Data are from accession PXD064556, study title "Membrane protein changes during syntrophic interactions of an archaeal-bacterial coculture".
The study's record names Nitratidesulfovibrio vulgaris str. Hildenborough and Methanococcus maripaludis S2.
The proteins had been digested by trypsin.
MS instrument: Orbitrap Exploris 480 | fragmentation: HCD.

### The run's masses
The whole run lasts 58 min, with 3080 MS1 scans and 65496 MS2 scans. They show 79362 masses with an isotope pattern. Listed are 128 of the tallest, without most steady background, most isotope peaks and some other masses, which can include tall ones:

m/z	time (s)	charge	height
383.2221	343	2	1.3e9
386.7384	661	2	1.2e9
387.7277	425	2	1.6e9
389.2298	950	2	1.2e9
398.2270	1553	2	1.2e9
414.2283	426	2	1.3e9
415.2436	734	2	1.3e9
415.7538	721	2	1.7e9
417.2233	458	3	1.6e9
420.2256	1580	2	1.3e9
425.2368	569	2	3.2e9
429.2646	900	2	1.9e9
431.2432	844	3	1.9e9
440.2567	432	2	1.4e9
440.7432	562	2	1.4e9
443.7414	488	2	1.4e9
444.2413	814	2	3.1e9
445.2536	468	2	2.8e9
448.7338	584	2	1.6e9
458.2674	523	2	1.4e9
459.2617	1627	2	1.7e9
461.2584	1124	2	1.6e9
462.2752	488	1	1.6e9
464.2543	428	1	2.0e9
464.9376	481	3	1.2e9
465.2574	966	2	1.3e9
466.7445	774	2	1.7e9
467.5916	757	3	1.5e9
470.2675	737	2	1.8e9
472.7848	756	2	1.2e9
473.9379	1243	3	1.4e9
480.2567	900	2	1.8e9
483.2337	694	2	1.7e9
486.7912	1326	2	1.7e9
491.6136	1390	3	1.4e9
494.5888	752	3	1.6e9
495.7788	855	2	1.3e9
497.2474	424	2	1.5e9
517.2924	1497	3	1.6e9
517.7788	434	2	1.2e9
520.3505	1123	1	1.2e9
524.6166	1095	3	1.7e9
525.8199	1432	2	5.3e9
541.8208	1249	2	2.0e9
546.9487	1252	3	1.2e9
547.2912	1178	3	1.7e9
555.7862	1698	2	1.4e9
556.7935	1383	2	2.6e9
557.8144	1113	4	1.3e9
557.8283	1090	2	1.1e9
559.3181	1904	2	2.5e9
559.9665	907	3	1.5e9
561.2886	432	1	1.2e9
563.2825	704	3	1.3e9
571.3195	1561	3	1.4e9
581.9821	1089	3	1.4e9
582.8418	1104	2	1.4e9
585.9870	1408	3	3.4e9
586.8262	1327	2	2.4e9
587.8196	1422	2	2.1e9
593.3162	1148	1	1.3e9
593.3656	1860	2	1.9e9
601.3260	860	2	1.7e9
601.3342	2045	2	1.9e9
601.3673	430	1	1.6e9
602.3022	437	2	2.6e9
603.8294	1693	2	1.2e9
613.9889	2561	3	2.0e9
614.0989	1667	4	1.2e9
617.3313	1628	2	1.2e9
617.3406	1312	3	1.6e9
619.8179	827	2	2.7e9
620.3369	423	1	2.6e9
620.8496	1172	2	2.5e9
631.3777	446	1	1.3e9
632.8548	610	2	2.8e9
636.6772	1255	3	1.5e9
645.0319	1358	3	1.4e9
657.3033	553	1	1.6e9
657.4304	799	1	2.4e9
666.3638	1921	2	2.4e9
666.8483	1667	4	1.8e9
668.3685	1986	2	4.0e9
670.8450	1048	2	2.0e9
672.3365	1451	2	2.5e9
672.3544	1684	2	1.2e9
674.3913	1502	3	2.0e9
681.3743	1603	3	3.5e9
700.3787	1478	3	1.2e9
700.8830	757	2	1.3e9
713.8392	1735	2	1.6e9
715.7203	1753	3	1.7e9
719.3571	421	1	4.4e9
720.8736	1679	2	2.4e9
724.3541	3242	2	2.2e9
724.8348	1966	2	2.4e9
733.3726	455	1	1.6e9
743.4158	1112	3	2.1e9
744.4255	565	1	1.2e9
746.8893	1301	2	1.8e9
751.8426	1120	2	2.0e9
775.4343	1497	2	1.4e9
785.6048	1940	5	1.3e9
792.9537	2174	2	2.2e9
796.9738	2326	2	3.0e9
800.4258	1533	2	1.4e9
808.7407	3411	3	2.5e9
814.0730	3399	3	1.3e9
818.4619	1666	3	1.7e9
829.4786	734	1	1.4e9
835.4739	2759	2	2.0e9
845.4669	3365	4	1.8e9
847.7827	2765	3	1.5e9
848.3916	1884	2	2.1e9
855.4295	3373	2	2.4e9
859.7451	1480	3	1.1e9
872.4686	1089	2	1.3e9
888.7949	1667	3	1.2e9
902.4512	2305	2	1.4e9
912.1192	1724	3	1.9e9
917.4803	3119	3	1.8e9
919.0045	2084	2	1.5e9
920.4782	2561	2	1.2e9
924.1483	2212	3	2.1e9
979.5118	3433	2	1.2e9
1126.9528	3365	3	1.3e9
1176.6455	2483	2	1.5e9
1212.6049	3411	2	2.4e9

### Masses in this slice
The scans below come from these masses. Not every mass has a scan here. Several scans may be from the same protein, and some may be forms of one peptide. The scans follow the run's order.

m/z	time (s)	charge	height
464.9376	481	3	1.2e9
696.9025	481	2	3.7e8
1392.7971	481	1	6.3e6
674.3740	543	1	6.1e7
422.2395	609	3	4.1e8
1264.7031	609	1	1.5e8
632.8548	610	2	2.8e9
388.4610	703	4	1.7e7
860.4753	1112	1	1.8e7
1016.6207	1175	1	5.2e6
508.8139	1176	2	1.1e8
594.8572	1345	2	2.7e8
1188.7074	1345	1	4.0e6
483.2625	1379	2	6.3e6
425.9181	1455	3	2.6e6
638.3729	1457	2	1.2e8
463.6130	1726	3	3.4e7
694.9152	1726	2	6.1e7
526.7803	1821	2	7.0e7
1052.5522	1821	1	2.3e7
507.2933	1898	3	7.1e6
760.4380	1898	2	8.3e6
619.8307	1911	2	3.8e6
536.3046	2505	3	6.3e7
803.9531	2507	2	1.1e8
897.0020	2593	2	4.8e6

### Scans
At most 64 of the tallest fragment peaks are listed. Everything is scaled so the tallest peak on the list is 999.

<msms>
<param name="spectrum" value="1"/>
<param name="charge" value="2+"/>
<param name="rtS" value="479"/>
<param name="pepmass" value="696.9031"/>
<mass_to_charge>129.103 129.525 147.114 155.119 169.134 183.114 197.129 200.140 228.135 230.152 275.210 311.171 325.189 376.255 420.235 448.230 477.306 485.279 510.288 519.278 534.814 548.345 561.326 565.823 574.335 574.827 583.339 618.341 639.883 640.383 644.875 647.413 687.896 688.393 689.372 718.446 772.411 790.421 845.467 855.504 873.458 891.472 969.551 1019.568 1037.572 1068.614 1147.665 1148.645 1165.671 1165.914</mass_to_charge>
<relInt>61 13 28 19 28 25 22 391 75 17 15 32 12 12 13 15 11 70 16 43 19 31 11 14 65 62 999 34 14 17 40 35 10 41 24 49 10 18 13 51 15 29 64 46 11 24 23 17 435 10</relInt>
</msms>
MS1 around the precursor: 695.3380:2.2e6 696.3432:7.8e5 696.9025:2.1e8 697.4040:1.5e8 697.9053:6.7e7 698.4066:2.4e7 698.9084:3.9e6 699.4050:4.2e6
First choice: NIPVNHAVATTKK
Reliability: 0.99
Source protein: Methyl-coenzyme M reductase subunit beta (mcrB, Q6LWZ9)
Peak identities: 147.11 y1, 275.21 y2, 376.26 y3, 477.31 y4, 548.35 y5, 647.41 y6, 718.45 y7, 855.50 y8, 969.55 y9, 485.28 y9(2+), 1068.61 y10, 534.81 y10(2+), 1165.67 y11, 583.34 y11(2+), 639.88 y12(2+), 228.14 b2, 325.19 b3, 845.47 b8, 129.10 y1-18, 1147.67 y11-18, 1148.65 y11-17, 574.34 y11-18(2+), 574.83 y11-17(2+), 200.14 a2, 687.90 p-18(2+), 688.39 p-17(2+), 169.13 int PV-28, 197.13 int PV, 230.15 int TK, 311.17 int PVN, 448.23 int PVNH, 618.34 int PVNHAV, 640.38 y12(2+) isotope

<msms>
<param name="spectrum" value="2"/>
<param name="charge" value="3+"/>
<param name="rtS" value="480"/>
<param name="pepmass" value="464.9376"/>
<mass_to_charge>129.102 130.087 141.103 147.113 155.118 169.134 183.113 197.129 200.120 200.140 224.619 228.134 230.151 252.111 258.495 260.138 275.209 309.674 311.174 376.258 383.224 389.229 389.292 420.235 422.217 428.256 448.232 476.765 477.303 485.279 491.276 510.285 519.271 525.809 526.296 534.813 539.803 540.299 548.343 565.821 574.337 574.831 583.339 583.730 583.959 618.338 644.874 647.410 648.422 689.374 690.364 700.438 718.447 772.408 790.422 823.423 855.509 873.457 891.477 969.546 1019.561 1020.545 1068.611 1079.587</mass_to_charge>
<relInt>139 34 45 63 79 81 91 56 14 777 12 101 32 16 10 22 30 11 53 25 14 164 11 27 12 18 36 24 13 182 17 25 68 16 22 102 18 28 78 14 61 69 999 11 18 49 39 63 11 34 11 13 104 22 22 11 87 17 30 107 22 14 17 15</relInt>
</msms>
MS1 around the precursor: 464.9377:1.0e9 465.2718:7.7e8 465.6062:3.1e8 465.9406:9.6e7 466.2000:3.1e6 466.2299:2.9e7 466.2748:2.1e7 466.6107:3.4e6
The same neutral mass as scan 1, at another charge and at about the same time. The peaks in common include that scan's y6, y7, y8, y9, y9(2+), y10, y10(2+) and y11(2+).
First choice: NIPVNHAVATTKK
Reliability: 0.99
Source protein: Methyl-coenzyme M reductase subunit beta (mcrB, Q6LWZ9)
Peak identities: 147.11 y1, 275.21 y2, 376.26 y3, 477.30 y4, 548.34 y5, 647.41 y6, 718.45 y7, 855.51 y8, 428.26 y8(2+), 969.55 y9, 485.28 y9(2+), 1068.61 y10, 534.81 y10(2+), 583.34 y11(2+), 389.23 y11(3+), 228.13 b2, 129.10 y1-18, 130.09 y1-17, 230.15 y4-18(2+), 700.44 y7-18, 476.77 y9-17(2+), 525.81 y10-18(2+), 526.30 y10-17(2+), 574.34 y11-18(2+), 574.83 y11-17(2+), 200.14 a2, 169.13 int PV-28, 197.13 int PV, 252.11 int NH, 311.17 int PVN, 422.22 int VNHA, 448.23 int PVNH, 519.27 int PVNHA, 618.34 int PVNHAV

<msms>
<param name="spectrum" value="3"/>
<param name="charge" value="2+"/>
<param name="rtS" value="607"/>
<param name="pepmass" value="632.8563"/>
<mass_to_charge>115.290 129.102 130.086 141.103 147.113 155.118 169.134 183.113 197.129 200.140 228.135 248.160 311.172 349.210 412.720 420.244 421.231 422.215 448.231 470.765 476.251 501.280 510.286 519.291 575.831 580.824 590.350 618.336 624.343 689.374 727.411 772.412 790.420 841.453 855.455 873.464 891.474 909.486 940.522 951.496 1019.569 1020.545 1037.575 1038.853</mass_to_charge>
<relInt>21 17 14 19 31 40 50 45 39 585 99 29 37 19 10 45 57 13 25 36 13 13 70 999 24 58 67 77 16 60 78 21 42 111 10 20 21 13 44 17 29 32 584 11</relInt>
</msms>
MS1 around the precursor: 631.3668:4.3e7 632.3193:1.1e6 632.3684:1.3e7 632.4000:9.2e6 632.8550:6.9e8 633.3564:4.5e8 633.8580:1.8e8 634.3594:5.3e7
Relative to scan 2, the neutral mass is about 128.09 Da lighter. Shared peaks include scan 2's b2 and y1. Shifted by that mass: that scan's y3 to 248.16 (y2 here), y4 to 349.21 (y3 here), y5 to 420.24 (y4 here), y7 to 590.35 (y6 here), y8 to 727.41 (y7 here).
First choice: NIPVNHAVATTK
Reliability: 0.99
Source protein: Methyl-coenzyme M reductase subunit beta (mcrB, Q6LWZ9)
Peak identities: 147.11 y1, 248.16 y2, 349.21 y3, 420.24 y4, 590.35 y6, 727.41 y7, 841.45 y8, 421.23 y8(2+), 940.52 y9, 470.77 y9(2+), 1037.58 y10, 519.29 y10(2+), 575.83 y11(2+), 228.14 b2, 129.10 y1-18, 130.09 y1-17, 412.72 y8-17(2+), 1019.57 y10-18, 1020.55 y10-17, 510.29 y10-18(2+), 200.14 a2, 624.34 p-17(2+), 169.13 int PV-28, 197.13 int PV, 311.17 int PVN, 422.22 int VNHA, 448.23 int PVNH, 618.34 int PVNHAV

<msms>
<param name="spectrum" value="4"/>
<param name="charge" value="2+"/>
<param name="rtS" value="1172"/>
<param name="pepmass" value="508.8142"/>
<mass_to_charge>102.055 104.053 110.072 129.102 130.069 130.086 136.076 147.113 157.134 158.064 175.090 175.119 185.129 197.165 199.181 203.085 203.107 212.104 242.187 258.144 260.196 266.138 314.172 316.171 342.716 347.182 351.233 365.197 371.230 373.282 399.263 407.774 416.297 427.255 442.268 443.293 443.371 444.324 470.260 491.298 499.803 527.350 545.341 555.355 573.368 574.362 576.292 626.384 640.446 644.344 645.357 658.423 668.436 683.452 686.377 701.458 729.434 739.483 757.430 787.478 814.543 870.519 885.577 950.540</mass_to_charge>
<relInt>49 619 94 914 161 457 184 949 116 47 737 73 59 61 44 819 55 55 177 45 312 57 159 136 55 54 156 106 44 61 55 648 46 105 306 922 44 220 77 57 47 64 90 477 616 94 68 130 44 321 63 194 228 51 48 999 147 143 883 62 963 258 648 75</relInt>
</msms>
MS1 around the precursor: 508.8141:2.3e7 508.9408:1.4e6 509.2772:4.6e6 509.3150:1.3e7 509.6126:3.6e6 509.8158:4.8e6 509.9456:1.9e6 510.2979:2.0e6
First choice: MALKEALIK
Reliability: 0.99
Source protein: Methyl-coenzyme M reductase subunit beta (mcrB, Q6LWZ9)
Peak identities: 147.11 y1, 260.20 y2, 373.28 y3, 444.32 y4, 573.37 y5, 701.46 y6, 351.23 y6(2+), 814.54 y7, 407.77 y7(2+), 885.58 y8, 443.29 y8(2+), 203.09 b2, 316.17 b3, 644.34 b6, 757.43 b7, 870.52 b8, 129.10 y1-18, 130.09 y1-17, 242.19 y2-18, 555.36 y5-18, 683.45 y6-18, 342.72 y6-17(2+), 399.26 y7-17(2+), 175.09 a2, 729.43 a7, 499.80 p-18(2+), 157.13 int AL-28, 185.13 int AL, 258.14 int KE, 314.17 int EAL, 371.23 int LKE, 427.26 int EALI, 442.27 int ALKE, 102.06 immonium E, 104.05 immonium M

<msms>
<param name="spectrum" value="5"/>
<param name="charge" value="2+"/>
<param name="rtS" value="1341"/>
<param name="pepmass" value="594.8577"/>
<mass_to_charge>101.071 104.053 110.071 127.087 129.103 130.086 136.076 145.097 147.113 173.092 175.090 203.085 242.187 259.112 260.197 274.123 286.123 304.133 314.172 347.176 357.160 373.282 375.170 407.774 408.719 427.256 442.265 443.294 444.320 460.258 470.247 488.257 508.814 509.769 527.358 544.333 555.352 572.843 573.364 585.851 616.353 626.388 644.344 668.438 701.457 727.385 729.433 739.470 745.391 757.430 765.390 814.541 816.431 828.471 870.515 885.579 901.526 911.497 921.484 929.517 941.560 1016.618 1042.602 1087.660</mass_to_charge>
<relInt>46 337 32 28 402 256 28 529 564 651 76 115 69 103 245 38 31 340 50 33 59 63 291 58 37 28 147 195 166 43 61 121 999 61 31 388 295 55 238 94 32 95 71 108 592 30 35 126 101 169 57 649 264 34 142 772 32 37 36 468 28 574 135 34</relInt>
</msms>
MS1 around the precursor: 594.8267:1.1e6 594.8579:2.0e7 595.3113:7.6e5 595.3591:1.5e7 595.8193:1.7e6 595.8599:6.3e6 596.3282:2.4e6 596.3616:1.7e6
Relative to scan 4, the neutral mass is about 172.09 Da heavier. Recurring here: that scan's y3, y4, y5, y6, y7, y7(2+), y8 and y8(2+). Shifted by that mass: that scan's b2 to 375.17 (b4 here), b3 to 488.26 (b5 here), b6 to 816.43 (b8 here), b7 to 929.52 (b9 here), b8 to 1042.60 (b10 here).
First choice: TAMALKEALIK
Reliability: 0.99
Source protein: Methyl-coenzyme M reductase subunit beta (mcrB, Q6LWZ9)
Peak identities: 147.11 y1, 260.20 y2, 373.28 y3, 444.32 y4, 573.36 y5, 701.46 y6, 814.54 y7, 407.77 y7(2+), 885.58 y8, 443.29 y8(2+), 1016.62 y9, 508.81 y9(2+), 1087.66 y10, 544.33 y10(2+), 173.09 b2, 304.13 b3, 375.17 b4, 488.26 b5, 616.35 b6, 745.39 b7, 816.43 b8, 408.72 b8(2+), 929.52 b9, 1042.60 b10, 129.10 y1-18, 130.09 y1-17, 242.19 y2-18, 555.35 y5-18, 286.12 b3-18, 357.16 b4-18, 470.25 b5-18, 727.39 b7-18, 911.50 b9-18, 145.10 a2, 347.18 a4, 460.26 a5, 901.53 a9, 585.85 p-18(2+), 175.09 int AM-28, 203.09 int AM, 274.12 int AMA, 314.17 int EAL, 427.26 int EALI, 442.27 int ALKE, 104.05 immonium M

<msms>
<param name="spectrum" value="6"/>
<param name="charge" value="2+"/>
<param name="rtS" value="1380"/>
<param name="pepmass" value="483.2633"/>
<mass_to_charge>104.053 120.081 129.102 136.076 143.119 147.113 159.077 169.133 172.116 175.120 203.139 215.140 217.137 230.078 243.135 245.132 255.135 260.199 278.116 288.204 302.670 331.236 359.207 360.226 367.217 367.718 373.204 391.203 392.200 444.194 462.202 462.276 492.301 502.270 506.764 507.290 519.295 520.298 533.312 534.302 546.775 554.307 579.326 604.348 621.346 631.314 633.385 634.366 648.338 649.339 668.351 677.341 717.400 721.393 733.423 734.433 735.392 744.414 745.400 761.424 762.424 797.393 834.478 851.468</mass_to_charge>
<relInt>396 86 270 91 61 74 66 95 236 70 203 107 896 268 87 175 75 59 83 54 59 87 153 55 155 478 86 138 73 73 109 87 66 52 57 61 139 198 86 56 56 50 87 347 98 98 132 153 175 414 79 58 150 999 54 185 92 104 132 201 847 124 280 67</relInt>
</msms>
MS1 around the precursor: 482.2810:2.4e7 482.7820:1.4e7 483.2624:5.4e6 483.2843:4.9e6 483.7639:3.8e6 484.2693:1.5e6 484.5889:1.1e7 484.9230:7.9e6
First choice: MLSTAMALK
Reliability: 0.99
Source protein: Methyl-coenzyme M reductase subunit beta (mcrB, Q6LWZ9)
Peak identities: 147.11 y1, 260.20 y2, 331.24 y3, 462.28 y4, 533.31 y5, 634.37 y6, 721.39 y7, 834.48 y8, 245.13 b2, 129.10 y1-18, 217.14 a2, 104.05 immonium M

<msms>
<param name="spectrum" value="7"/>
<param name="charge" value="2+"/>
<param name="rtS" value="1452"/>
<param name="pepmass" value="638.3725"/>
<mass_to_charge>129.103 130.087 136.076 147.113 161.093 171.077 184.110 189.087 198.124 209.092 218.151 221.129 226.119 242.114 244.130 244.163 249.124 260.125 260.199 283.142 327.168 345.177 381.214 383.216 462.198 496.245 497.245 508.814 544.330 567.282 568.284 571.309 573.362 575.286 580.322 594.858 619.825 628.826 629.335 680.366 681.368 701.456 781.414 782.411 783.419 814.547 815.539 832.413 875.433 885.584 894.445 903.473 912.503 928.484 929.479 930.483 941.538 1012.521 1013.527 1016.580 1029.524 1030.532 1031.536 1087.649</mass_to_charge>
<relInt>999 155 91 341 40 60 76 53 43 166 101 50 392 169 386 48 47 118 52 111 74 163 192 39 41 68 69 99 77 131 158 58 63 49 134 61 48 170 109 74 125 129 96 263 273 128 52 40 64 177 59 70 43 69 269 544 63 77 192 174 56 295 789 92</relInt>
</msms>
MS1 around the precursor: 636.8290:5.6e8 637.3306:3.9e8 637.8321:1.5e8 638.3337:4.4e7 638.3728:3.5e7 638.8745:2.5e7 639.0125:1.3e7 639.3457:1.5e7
Relative to scan 5, this peptide measures about 87.03 Da heavier. The peaks in common include that scan's y2, y5, y6, y7, y8, y9(2+), y10 and y10(2+). Shifted by that mass: scan 5's b2 to 260.13 (b3 here), b4 to 462.20 (b5 here), b5 to 575.29 (b6 here), b7 to 832.41 (b8 here), b8 to 903.47 (b9 here).
First choice: STAMALKEALIK
Reliability: 0.99
Source protein: Methyl-coenzyme M reductase subunit beta (mcrB, Q6LWZ9)
Peak identities: 147.11 y1, 260.20 y2, 573.36 y5, 701.46 y6, 814.55 y7, 885.58 y8, 508.81 y9(2+), 1087.65 y10, 544.33 y10(2+), 594.86 y11(2+), 189.09 b2, 260.13 b3, 462.20 b5, 575.29 b6, 832.41 b8, 903.47 b9, 129.10 y1-18, 130.09 y1-17, 171.08 b2-18, 242.11 b3-18, 161.09 a2

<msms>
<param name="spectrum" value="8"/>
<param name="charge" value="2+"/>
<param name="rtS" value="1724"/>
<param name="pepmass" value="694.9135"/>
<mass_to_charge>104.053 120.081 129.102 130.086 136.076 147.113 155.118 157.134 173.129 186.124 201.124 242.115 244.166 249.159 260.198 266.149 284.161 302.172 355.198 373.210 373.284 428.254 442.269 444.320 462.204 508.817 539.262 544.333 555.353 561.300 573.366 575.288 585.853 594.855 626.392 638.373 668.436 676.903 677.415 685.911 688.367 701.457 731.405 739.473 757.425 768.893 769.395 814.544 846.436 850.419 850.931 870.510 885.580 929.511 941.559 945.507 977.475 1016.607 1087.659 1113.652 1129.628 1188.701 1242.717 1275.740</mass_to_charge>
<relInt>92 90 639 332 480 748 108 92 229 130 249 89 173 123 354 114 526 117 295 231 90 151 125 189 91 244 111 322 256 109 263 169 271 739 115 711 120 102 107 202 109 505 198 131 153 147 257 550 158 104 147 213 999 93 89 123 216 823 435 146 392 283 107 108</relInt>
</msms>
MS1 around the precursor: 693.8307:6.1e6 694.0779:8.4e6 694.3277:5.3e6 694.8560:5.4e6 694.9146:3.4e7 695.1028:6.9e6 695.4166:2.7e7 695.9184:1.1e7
Against scan 7, the neutral mass is about 113.08 Da heavier. Shared peaks include that scan's y5, y6, y7, y8, y9(2+), y10, y10(2+) and y11(2+). Shifted by that mass: scan 7's b2 to 302.17 (b3 here), b3 to 373.21 (b4 here), b5 to 575.29 (b6 here), b6 to 688.37 (b7 here), b8 to 945.51 (b9 here).
First choice: LSTAMALKEALIK
Reliability: 0.99
Source protein: Methyl-coenzyme M reductase subunit beta (mcrB, Q6LWZ9)
Peak identities: 147.11 y1, 260.20 y2, 373.28 y3, 444.32 y4, 573.37 y5, 701.46 y6, 814.54 y7, 885.58 y8, 508.82 y9(2+), 1087.66 y10, 544.33 y10(2+), 1188.70 y11, 594.86 y11(2+), 1275.74 y12, 638.37 y12(2+), 201.12 b2, 302.17 b3, 373.21 b4, 575.29 b6, 688.37 b7, 945.51 b9, 1129.63 b11, 1242.72 b12, 129.10 y1-18, 130.09 y1-17, 555.35 y5-18, 585.85 y11-18(2+), 284.16 b3-18, 355.20 b4-18, 173.13 a2, 685.91 p-18(2+), 442.27 int ALKE, 104.05 immonium M

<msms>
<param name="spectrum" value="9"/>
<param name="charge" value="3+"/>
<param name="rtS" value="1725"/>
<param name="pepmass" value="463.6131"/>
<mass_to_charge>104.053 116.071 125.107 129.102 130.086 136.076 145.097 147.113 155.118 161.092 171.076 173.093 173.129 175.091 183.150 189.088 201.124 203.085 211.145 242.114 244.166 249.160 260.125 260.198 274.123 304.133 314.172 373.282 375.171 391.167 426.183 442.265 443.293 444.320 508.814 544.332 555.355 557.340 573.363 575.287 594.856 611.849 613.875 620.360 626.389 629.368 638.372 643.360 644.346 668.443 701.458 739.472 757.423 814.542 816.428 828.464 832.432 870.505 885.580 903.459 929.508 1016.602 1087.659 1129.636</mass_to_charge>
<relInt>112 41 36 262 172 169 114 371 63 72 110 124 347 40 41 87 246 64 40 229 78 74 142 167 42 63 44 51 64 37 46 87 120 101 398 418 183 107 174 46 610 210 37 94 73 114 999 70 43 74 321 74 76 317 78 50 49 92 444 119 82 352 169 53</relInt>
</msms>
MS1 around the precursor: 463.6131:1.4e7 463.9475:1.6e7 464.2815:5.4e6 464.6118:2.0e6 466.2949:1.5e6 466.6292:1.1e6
The same neutral mass as scan 8, at another charge and at about the same time. The peaks in common include that scan's y6, y7, y8, y9(2+), y10, y10(2+), y11(2+) and y12(2+).
First choice: LSTAMALKEALIK
Reliability: 0.99
Source protein: Methyl-coenzyme M reductase subunit beta (mcrB, Q6LWZ9)
Peak identities: 147.11 y1, 260.20 y2, 373.28 y3, 444.32 y4, 573.36 y5, 701.46 y6, 814.54 y7, 885.58 y8, 443.29 y8(2+), 508.81 y9(2+), 1087.66 y10, 544.33 y10(2+), 594.86 y11(2+), 638.37 y12(2+), 201.12 b2, 575.29 b6, 1129.64 b11, 129.10 y1-18, 130.09 y1-17, 555.36 y5-18, 629.37 y12-18(2+), 173.13 a2, 145.10 int TA-28, 161.09 int ST-28, 171.08 int ST-18, 173.09 int TA, 175.09 int AM-28, 189.09 int ST, 203.09 int AM, 242.11 int STA-18, 260.13 int STA, 274.12 int AMA, 304.13 int TAM, 314.17 int EAL, 375.17 int TAMA, 391.17 int STAM, 442.27 int ALKE, 104.05 immonium M

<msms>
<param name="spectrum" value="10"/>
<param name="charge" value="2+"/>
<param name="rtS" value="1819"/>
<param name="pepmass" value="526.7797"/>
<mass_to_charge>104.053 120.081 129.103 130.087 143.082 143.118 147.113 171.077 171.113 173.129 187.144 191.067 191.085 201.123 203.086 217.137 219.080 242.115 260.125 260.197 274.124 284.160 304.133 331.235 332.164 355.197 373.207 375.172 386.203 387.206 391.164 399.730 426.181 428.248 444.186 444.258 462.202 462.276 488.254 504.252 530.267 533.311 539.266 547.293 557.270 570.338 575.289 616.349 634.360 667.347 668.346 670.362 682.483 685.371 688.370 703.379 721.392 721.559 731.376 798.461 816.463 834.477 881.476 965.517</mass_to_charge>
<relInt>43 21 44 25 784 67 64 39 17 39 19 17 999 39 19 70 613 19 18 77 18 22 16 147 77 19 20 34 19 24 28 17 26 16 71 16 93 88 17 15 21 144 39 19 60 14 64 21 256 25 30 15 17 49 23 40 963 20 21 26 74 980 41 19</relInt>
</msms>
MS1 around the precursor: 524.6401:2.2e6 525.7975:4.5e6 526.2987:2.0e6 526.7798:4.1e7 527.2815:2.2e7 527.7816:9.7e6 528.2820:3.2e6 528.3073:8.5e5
Compared with scan 6, the neutral mass is about 87.03 Da heavier. Shared peaks include scan 6's y1, y2, y3, y4, y5, y6, y7 and y8. Moved by the same mass: that scan's b2 to 332.16 (b3 here).
First choice: SMLSTAMALK
Reliability: 0.99
Source protein: Methyl-coenzyme M reductase subunit beta (mcrB, Q6LWZ9)
Peak identities: 147.11 y1, 260.20 y2, 331.24 y3, 462.28 y4, 533.31 y5, 634.36 y6, 721.39 y7, 834.48 y8, 965.52 y9, 219.08 b2, 332.16 b3, 129.10 y1-18, 130.09 y1-17, 616.35 y6-18, 703.38 y7-18, 816.46 y8-18, 191.09 a2, 173.13 int LS-28, 201.12 int LS, 203.09 int AM, 242.12 int STA-18, 260.13 int STA, 274.12 int AMA, 304.13 int TAM, 373.21 int LSTA, 375.17 int TAMA, 387.21 int AMAL, 391.16 int STAM, 104.05 immonium M

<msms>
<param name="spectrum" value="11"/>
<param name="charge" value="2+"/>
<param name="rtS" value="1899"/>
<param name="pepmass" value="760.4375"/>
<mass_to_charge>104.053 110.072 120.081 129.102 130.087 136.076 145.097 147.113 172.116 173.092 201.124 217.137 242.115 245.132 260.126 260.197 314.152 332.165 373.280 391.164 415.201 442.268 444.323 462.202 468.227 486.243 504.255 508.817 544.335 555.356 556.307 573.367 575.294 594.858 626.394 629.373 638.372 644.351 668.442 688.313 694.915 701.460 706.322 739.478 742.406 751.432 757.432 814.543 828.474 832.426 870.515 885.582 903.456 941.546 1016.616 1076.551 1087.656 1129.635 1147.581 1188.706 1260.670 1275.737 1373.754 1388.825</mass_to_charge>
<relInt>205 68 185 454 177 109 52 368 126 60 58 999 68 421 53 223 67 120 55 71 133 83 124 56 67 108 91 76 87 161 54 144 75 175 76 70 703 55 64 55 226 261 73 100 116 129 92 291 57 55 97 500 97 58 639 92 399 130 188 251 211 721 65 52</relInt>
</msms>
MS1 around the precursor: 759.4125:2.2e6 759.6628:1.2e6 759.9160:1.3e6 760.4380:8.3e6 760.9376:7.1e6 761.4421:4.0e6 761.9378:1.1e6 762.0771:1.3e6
Relative to scan 9, the neutral mass is about 131.04 Da heavier. The peaks in common include that scan's y6, y7, y8, y9(2+), y10, y10(2+), y11(2+) and y12(2+). Shifted by that mass: scan 9's b2 to 332.17 (b3 here), b6 to 706.32 (b7 here), b11 to 1260.67 (b12 here).
First choice: MLSTAMALKEALIK
Reliability: 0.99
Source protein: Methyl-coenzyme M reductase subunit beta (mcrB, Q6LWZ9)
Peak identities: 147.11 y1, 260.20 y2, 373.28 y3, 444.32 y4, 573.37 y5, 701.46 y6, 814.54 y7, 885.58 y8, 1016.62 y9, 508.82 y9(2+), 1087.66 y10, 544.34 y10(2+), 1188.71 y11, 594.86 y11(2+), 1275.74 y12, 638.37 y12(2+), 1388.83 y13, 694.92 y13(2+), 245.13 b2, 332.17 b3, 504.26 b5, 706.32 b7, 1076.55 b10, 1147.58 b11, 1260.67 b12, 1373.75 b13, 129.10 y1-18, 130.09 y1-17, 555.36 y5-18, 629.37 y12-18(2+), 314.15 b3-18, 415.20 b4-18, 486.24 b5-18, 688.31 b7-18, 217.14 a2, 751.43 p-18(2+), 145.10 int TA-28, 173.09 int TA, 201.12 int LS, 242.12 int STA-18, 260.13 int STA, 391.16 int STAM, 442.27 int ALKE, 104.05 immonium M

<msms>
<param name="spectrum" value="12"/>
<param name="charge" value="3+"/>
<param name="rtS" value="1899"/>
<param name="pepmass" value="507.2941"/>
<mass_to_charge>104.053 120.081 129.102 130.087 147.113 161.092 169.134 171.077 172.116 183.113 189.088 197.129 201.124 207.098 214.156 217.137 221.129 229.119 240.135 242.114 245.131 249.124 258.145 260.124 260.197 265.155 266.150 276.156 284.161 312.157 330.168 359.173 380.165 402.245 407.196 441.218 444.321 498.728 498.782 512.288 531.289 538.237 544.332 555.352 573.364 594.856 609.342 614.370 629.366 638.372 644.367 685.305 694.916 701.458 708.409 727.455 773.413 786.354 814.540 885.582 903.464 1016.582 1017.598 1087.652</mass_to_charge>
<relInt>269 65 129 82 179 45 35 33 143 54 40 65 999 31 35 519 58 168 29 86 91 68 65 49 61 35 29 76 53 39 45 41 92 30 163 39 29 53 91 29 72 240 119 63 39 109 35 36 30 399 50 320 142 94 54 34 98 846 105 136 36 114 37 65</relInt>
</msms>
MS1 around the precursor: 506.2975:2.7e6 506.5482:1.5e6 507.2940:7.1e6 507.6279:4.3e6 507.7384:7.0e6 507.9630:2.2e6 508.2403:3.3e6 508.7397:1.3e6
Same neutral mass as scan 11, in a different charge state and at about the same time. Recurring here: scan 11's y6, y7, y8, y10, y10(2+), y11(2+), y12(2+) and y13(2+).
First choice: MLSTAMALKEALIK
Reliability: 0.99
Source protein: Methyl-coenzyme M reductase subunit beta (mcrB, Q6LWZ9)
Peak identities: 147.11 y1, 260.20 y2, 444.32 y4, 573.36 y5, 701.46 y6, 814.54 y7, 885.58 y8, 1087.65 y10, 544.33 y10(2+), 594.86 y11(2+), 638.37 y12(2+), 694.92 y13(2+), 245.13 b2, 129.10 y1-18, 130.09 y1-17, 555.35 y5-18, 629.37 y12-18(2+), 217.14 a2, 242.11 int STA-18, 260.12 int STA, 104.05 immonium M

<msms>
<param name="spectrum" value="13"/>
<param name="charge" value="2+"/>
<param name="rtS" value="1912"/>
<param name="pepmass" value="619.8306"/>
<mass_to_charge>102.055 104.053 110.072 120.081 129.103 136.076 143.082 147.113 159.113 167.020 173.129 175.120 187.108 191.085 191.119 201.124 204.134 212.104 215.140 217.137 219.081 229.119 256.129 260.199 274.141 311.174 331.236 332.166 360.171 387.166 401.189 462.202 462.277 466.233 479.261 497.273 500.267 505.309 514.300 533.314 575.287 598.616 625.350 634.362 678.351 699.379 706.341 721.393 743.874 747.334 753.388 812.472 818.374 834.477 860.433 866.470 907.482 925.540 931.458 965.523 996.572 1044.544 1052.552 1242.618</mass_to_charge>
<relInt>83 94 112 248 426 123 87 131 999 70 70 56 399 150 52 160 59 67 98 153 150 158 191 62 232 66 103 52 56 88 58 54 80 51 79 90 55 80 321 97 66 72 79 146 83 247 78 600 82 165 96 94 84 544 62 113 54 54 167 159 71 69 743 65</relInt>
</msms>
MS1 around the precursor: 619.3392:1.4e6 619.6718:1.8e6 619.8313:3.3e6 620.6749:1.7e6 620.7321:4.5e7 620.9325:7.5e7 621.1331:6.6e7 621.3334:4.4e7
Relative to scan 10, the neutral mass is about 186.10 Da heavier. Recurring here: scan 10's y2, y3, y4, y5, y6, y7, y8 and y9.
First choice: SVSMLSTAMALK
Reliability: 0.99
Source protein: Methyl-coenzyme M reductase subunit beta (mcrB, Q6LWZ9)
Peak identities: 147.11 y1, 260.20 y2, 331.24 y3, 462.28 y4, 533.31 y5, 634.36 y6, 721.39 y7, 834.48 y8, 965.52 y9, 1052.55 y10, 187.11 b2, 274.14 b3, 706.34 b7, 129.10 y1-18, 256.13 b3-18, 159.11 a2, 678.35 a7, 173.13 int LS-28, 191.09 int SM-28, 201.12 int LS, 219.08 int SM, 332.17 int SML, 104.05 immonium M

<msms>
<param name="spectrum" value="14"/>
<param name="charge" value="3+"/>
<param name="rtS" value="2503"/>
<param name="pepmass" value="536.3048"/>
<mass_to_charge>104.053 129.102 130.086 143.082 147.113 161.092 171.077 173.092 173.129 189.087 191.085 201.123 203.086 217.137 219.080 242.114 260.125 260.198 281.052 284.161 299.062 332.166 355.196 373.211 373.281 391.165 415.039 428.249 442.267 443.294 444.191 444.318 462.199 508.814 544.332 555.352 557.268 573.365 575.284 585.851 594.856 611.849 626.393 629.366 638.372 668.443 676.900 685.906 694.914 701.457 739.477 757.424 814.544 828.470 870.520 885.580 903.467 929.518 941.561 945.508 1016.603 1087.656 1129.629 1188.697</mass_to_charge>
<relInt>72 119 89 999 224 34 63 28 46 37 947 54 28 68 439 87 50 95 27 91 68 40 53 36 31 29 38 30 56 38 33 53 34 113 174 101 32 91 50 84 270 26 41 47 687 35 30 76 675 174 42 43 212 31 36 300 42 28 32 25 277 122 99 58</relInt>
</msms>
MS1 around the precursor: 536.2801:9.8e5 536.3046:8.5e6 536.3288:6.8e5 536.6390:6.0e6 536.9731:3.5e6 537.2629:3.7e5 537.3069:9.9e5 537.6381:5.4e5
Relative to scan 12, this peptide measures about 87.03 Da heavier. The peaks in common include scan 12's y6, y7, y8, y10, y10(2+), y11(2+), y12(2+) and y13(2+). Shifted by that mass: scan 12's b2 to 332.17 (b3 here).
First choice: SMLSTAMALKEALIK
Reliability: 0.99
Source protein: Methyl-coenzyme M reductase subunit beta (mcrB, Q6LWZ9)
Peak identities: 147.11 y1, 260.20 y2, 373.28 y3, 444.32 y4, 573.37 y5, 701.46 y6, 814.54 y7, 885.58 y8, 443.29 y8(2+), 508.81 y9(2+), 1087.66 y10, 544.33 y10(2+), 1188.70 y11, 594.86 y11(2+), 638.37 y12(2+), 694.91 y13(2+), 219.08 b2, 332.17 b3, 129.10 y1-18, 130.09 y1-17, 555.35 y5-18, 585.85 y11-18(2+), 629.37 y12-18(2+), 685.91 y13-18(2+), 191.09 a2, 161.09 int ST-28, 171.08 int ST-18, 173.09 int TA, 173.13 int LS-28, 189.09 int ST, 201.12 int LS, 203.09 int AM, 242.11 int STA-18, 260.13 int STA, 373.21 int LSTA, 391.17 int STAM, 442.27 int ALKE, 104.05 immonium M

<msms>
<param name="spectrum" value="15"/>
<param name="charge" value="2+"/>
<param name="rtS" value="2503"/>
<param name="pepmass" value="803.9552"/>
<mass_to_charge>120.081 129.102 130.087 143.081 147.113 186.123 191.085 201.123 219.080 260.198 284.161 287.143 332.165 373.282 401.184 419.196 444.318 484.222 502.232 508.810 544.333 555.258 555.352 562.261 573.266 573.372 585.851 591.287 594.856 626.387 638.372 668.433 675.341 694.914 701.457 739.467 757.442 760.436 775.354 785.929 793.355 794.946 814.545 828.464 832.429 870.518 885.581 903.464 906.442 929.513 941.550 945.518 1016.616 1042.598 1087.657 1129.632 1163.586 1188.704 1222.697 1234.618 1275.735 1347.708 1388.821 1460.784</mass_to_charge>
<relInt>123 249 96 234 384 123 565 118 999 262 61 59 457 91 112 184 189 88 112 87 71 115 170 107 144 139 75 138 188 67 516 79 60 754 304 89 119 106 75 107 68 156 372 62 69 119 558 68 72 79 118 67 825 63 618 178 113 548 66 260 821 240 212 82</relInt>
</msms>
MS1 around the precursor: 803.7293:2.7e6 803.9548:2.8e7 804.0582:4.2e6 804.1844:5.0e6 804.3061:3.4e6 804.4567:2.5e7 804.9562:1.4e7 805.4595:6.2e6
The same neutral mass as scan 14, in a different charge state and at about the same time. Recurring here: scan 14's y8, y9(2+), y10, y10(2+), y11, y11(2+), y12(2+) and y13(2+).
First choice: SMLSTAMALKEALIK
Reliability: 0.99
Source protein: Methyl-coenzyme M reductase subunit beta (mcrB, Q6LWZ9)
Peak identities: 147.11 y1, 260.20 y2, 373.28 y3, 444.32 y4, 701.46 y6, 814.55 y7, 885.58 y8, 1016.62 y9, 508.81 y9(2+), 1087.66 y10, 544.33 y10(2+), 1188.70 y11, 594.86 y11(2+), 1275.74 y12, 638.37 y12(2+), 1388.82 y13, 694.91 y13(2+), 760.44 y14(2+), 219.08 b2, 332.17 b3, 419.20 b4, 591.29 b6, 793.36 b8, 906.44 b9, 1163.59 b11, 1234.62 b12, 1347.71 b13, 1460.78 b14, 129.10 y1-18, 130.09 y1-17, 555.35 y5-18, 585.85 y11-18(2+), 401.18 b4-18, 502.23 b5-18, 573.27 b6-18, 775.35 b8-18, 191.09 a2, 794.95 p-18(2+), 201.12 int LS

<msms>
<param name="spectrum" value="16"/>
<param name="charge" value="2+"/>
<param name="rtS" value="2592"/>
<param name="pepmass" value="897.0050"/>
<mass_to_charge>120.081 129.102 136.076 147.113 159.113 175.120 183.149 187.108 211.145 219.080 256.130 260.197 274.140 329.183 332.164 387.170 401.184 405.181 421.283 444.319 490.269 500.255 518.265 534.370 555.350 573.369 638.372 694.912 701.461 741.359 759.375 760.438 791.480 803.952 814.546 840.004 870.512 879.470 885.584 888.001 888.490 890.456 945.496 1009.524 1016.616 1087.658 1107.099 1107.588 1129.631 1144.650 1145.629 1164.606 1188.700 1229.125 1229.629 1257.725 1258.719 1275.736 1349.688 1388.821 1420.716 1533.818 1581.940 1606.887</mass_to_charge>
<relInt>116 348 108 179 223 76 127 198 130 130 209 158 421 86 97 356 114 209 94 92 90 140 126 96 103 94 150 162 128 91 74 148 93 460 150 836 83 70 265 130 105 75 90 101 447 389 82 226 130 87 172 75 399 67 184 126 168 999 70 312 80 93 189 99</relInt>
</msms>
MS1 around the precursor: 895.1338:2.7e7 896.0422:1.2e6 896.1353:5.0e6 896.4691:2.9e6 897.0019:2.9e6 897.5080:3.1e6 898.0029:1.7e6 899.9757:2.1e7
Compared with scan 15, the neutral mass is about 186.10 Da heavier. The peaks in common include that scan's y9, y10, y11, y12, y12(2+), y13, y13(2+) and y14(2+). Shifted by that mass: that scan's b2 to 405.18 (b4 here), b3 to 518.27 (b5 here), b11 to 1349.69 (b13 here), b12 to 1420.72 (b14 here), b13 to 1533.82 (b15 here).
First choice: SVSMLSTAMALKEALIK
Reliability: 0.99
Source protein: Methyl-coenzyme M reductase subunit beta (mcrB, Q6LWZ9)
Peak identities: 147.11 y1, 260.20 y2, 444.32 y4, 573.37 y5, 701.46 y6, 814.55 y7, 885.58 y8, 1016.62 y9, 1087.66 y10, 1188.70 y11, 1275.74 y12, 638.37 y12(2+), 1388.82 y13, 694.91 y13(2+), 760.44 y14(2+), 1606.89 y15, 803.95 y15(2+), 187.11 b2, 274.14 b3, 405.18 b4, 518.27 b5, 1349.69 b13, 1420.72 b14, 1533.82 b15, 129.10 y1-18, 555.35 y5-18, 1257.73 y12-18, 1258.72 y12-17, 256.13 b3-18, 387.17 b4-18, 500.26 b5-18, 759.38 b8-18, 159.11 a2, 490.27 a5, 888.00 p-18(2+), 888.49 p-17(2+), 219.08 int SM, 329.18 int KEA, 332.16 int SML

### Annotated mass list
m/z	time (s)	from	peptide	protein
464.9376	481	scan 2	NIPVNHAVATTKK	mcrB
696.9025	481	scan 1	NIPVNHAVATTKK	mcrB
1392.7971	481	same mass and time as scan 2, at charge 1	NIPVNHAVATTKK	mcrB
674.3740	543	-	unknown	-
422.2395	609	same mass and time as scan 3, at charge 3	NIPVNHAVATTK	mcrB
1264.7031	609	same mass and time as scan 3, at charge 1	NIPVNHAVATTK	mcrB
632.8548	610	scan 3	NIPVNHAVATTK	mcrB
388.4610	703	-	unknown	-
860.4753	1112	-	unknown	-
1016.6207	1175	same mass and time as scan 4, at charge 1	MALKEALIK	mcrB
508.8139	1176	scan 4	MALKEALIK	mcrB
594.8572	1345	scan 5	TAMALKEALIK	mcrB
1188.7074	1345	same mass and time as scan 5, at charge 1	TAMALKEALIK	mcrB
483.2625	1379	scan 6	MLSTAMALK	mcrB
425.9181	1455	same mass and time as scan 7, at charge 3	STAMALKEALIK	mcrB
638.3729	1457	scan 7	STAMALKEALIK	mcrB
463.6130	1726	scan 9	LSTAMALKEALIK	mcrB
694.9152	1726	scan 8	LSTAMALKEALIK	mcrB
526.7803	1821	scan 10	SMLSTAMALK	mcrB
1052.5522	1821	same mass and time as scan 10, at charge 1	SMLSTAMALK	mcrB
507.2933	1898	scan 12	MLSTAMALKEALIK	mcrB
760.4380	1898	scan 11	MLSTAMALKEALIK	mcrB
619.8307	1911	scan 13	SVSMLSTAMALK	mcrB
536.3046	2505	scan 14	SMLSTAMALKEALIK	mcrB
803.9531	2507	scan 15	SMLSTAMALKEALIK	mcrB
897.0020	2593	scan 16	SVSMLSTAMALKEALIK	mcrB

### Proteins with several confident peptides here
- Scans 1, 2, 3, 4, 5, 6, 7, 8, 9, 10, 11, 12, 13, 14, 15 and 16: 12 peptides of Methyl-coenzyme M reductase subunit beta (mcrB, Q6LWZ9). These scans cover residues 128-144 and 194-206 of its 443 residues.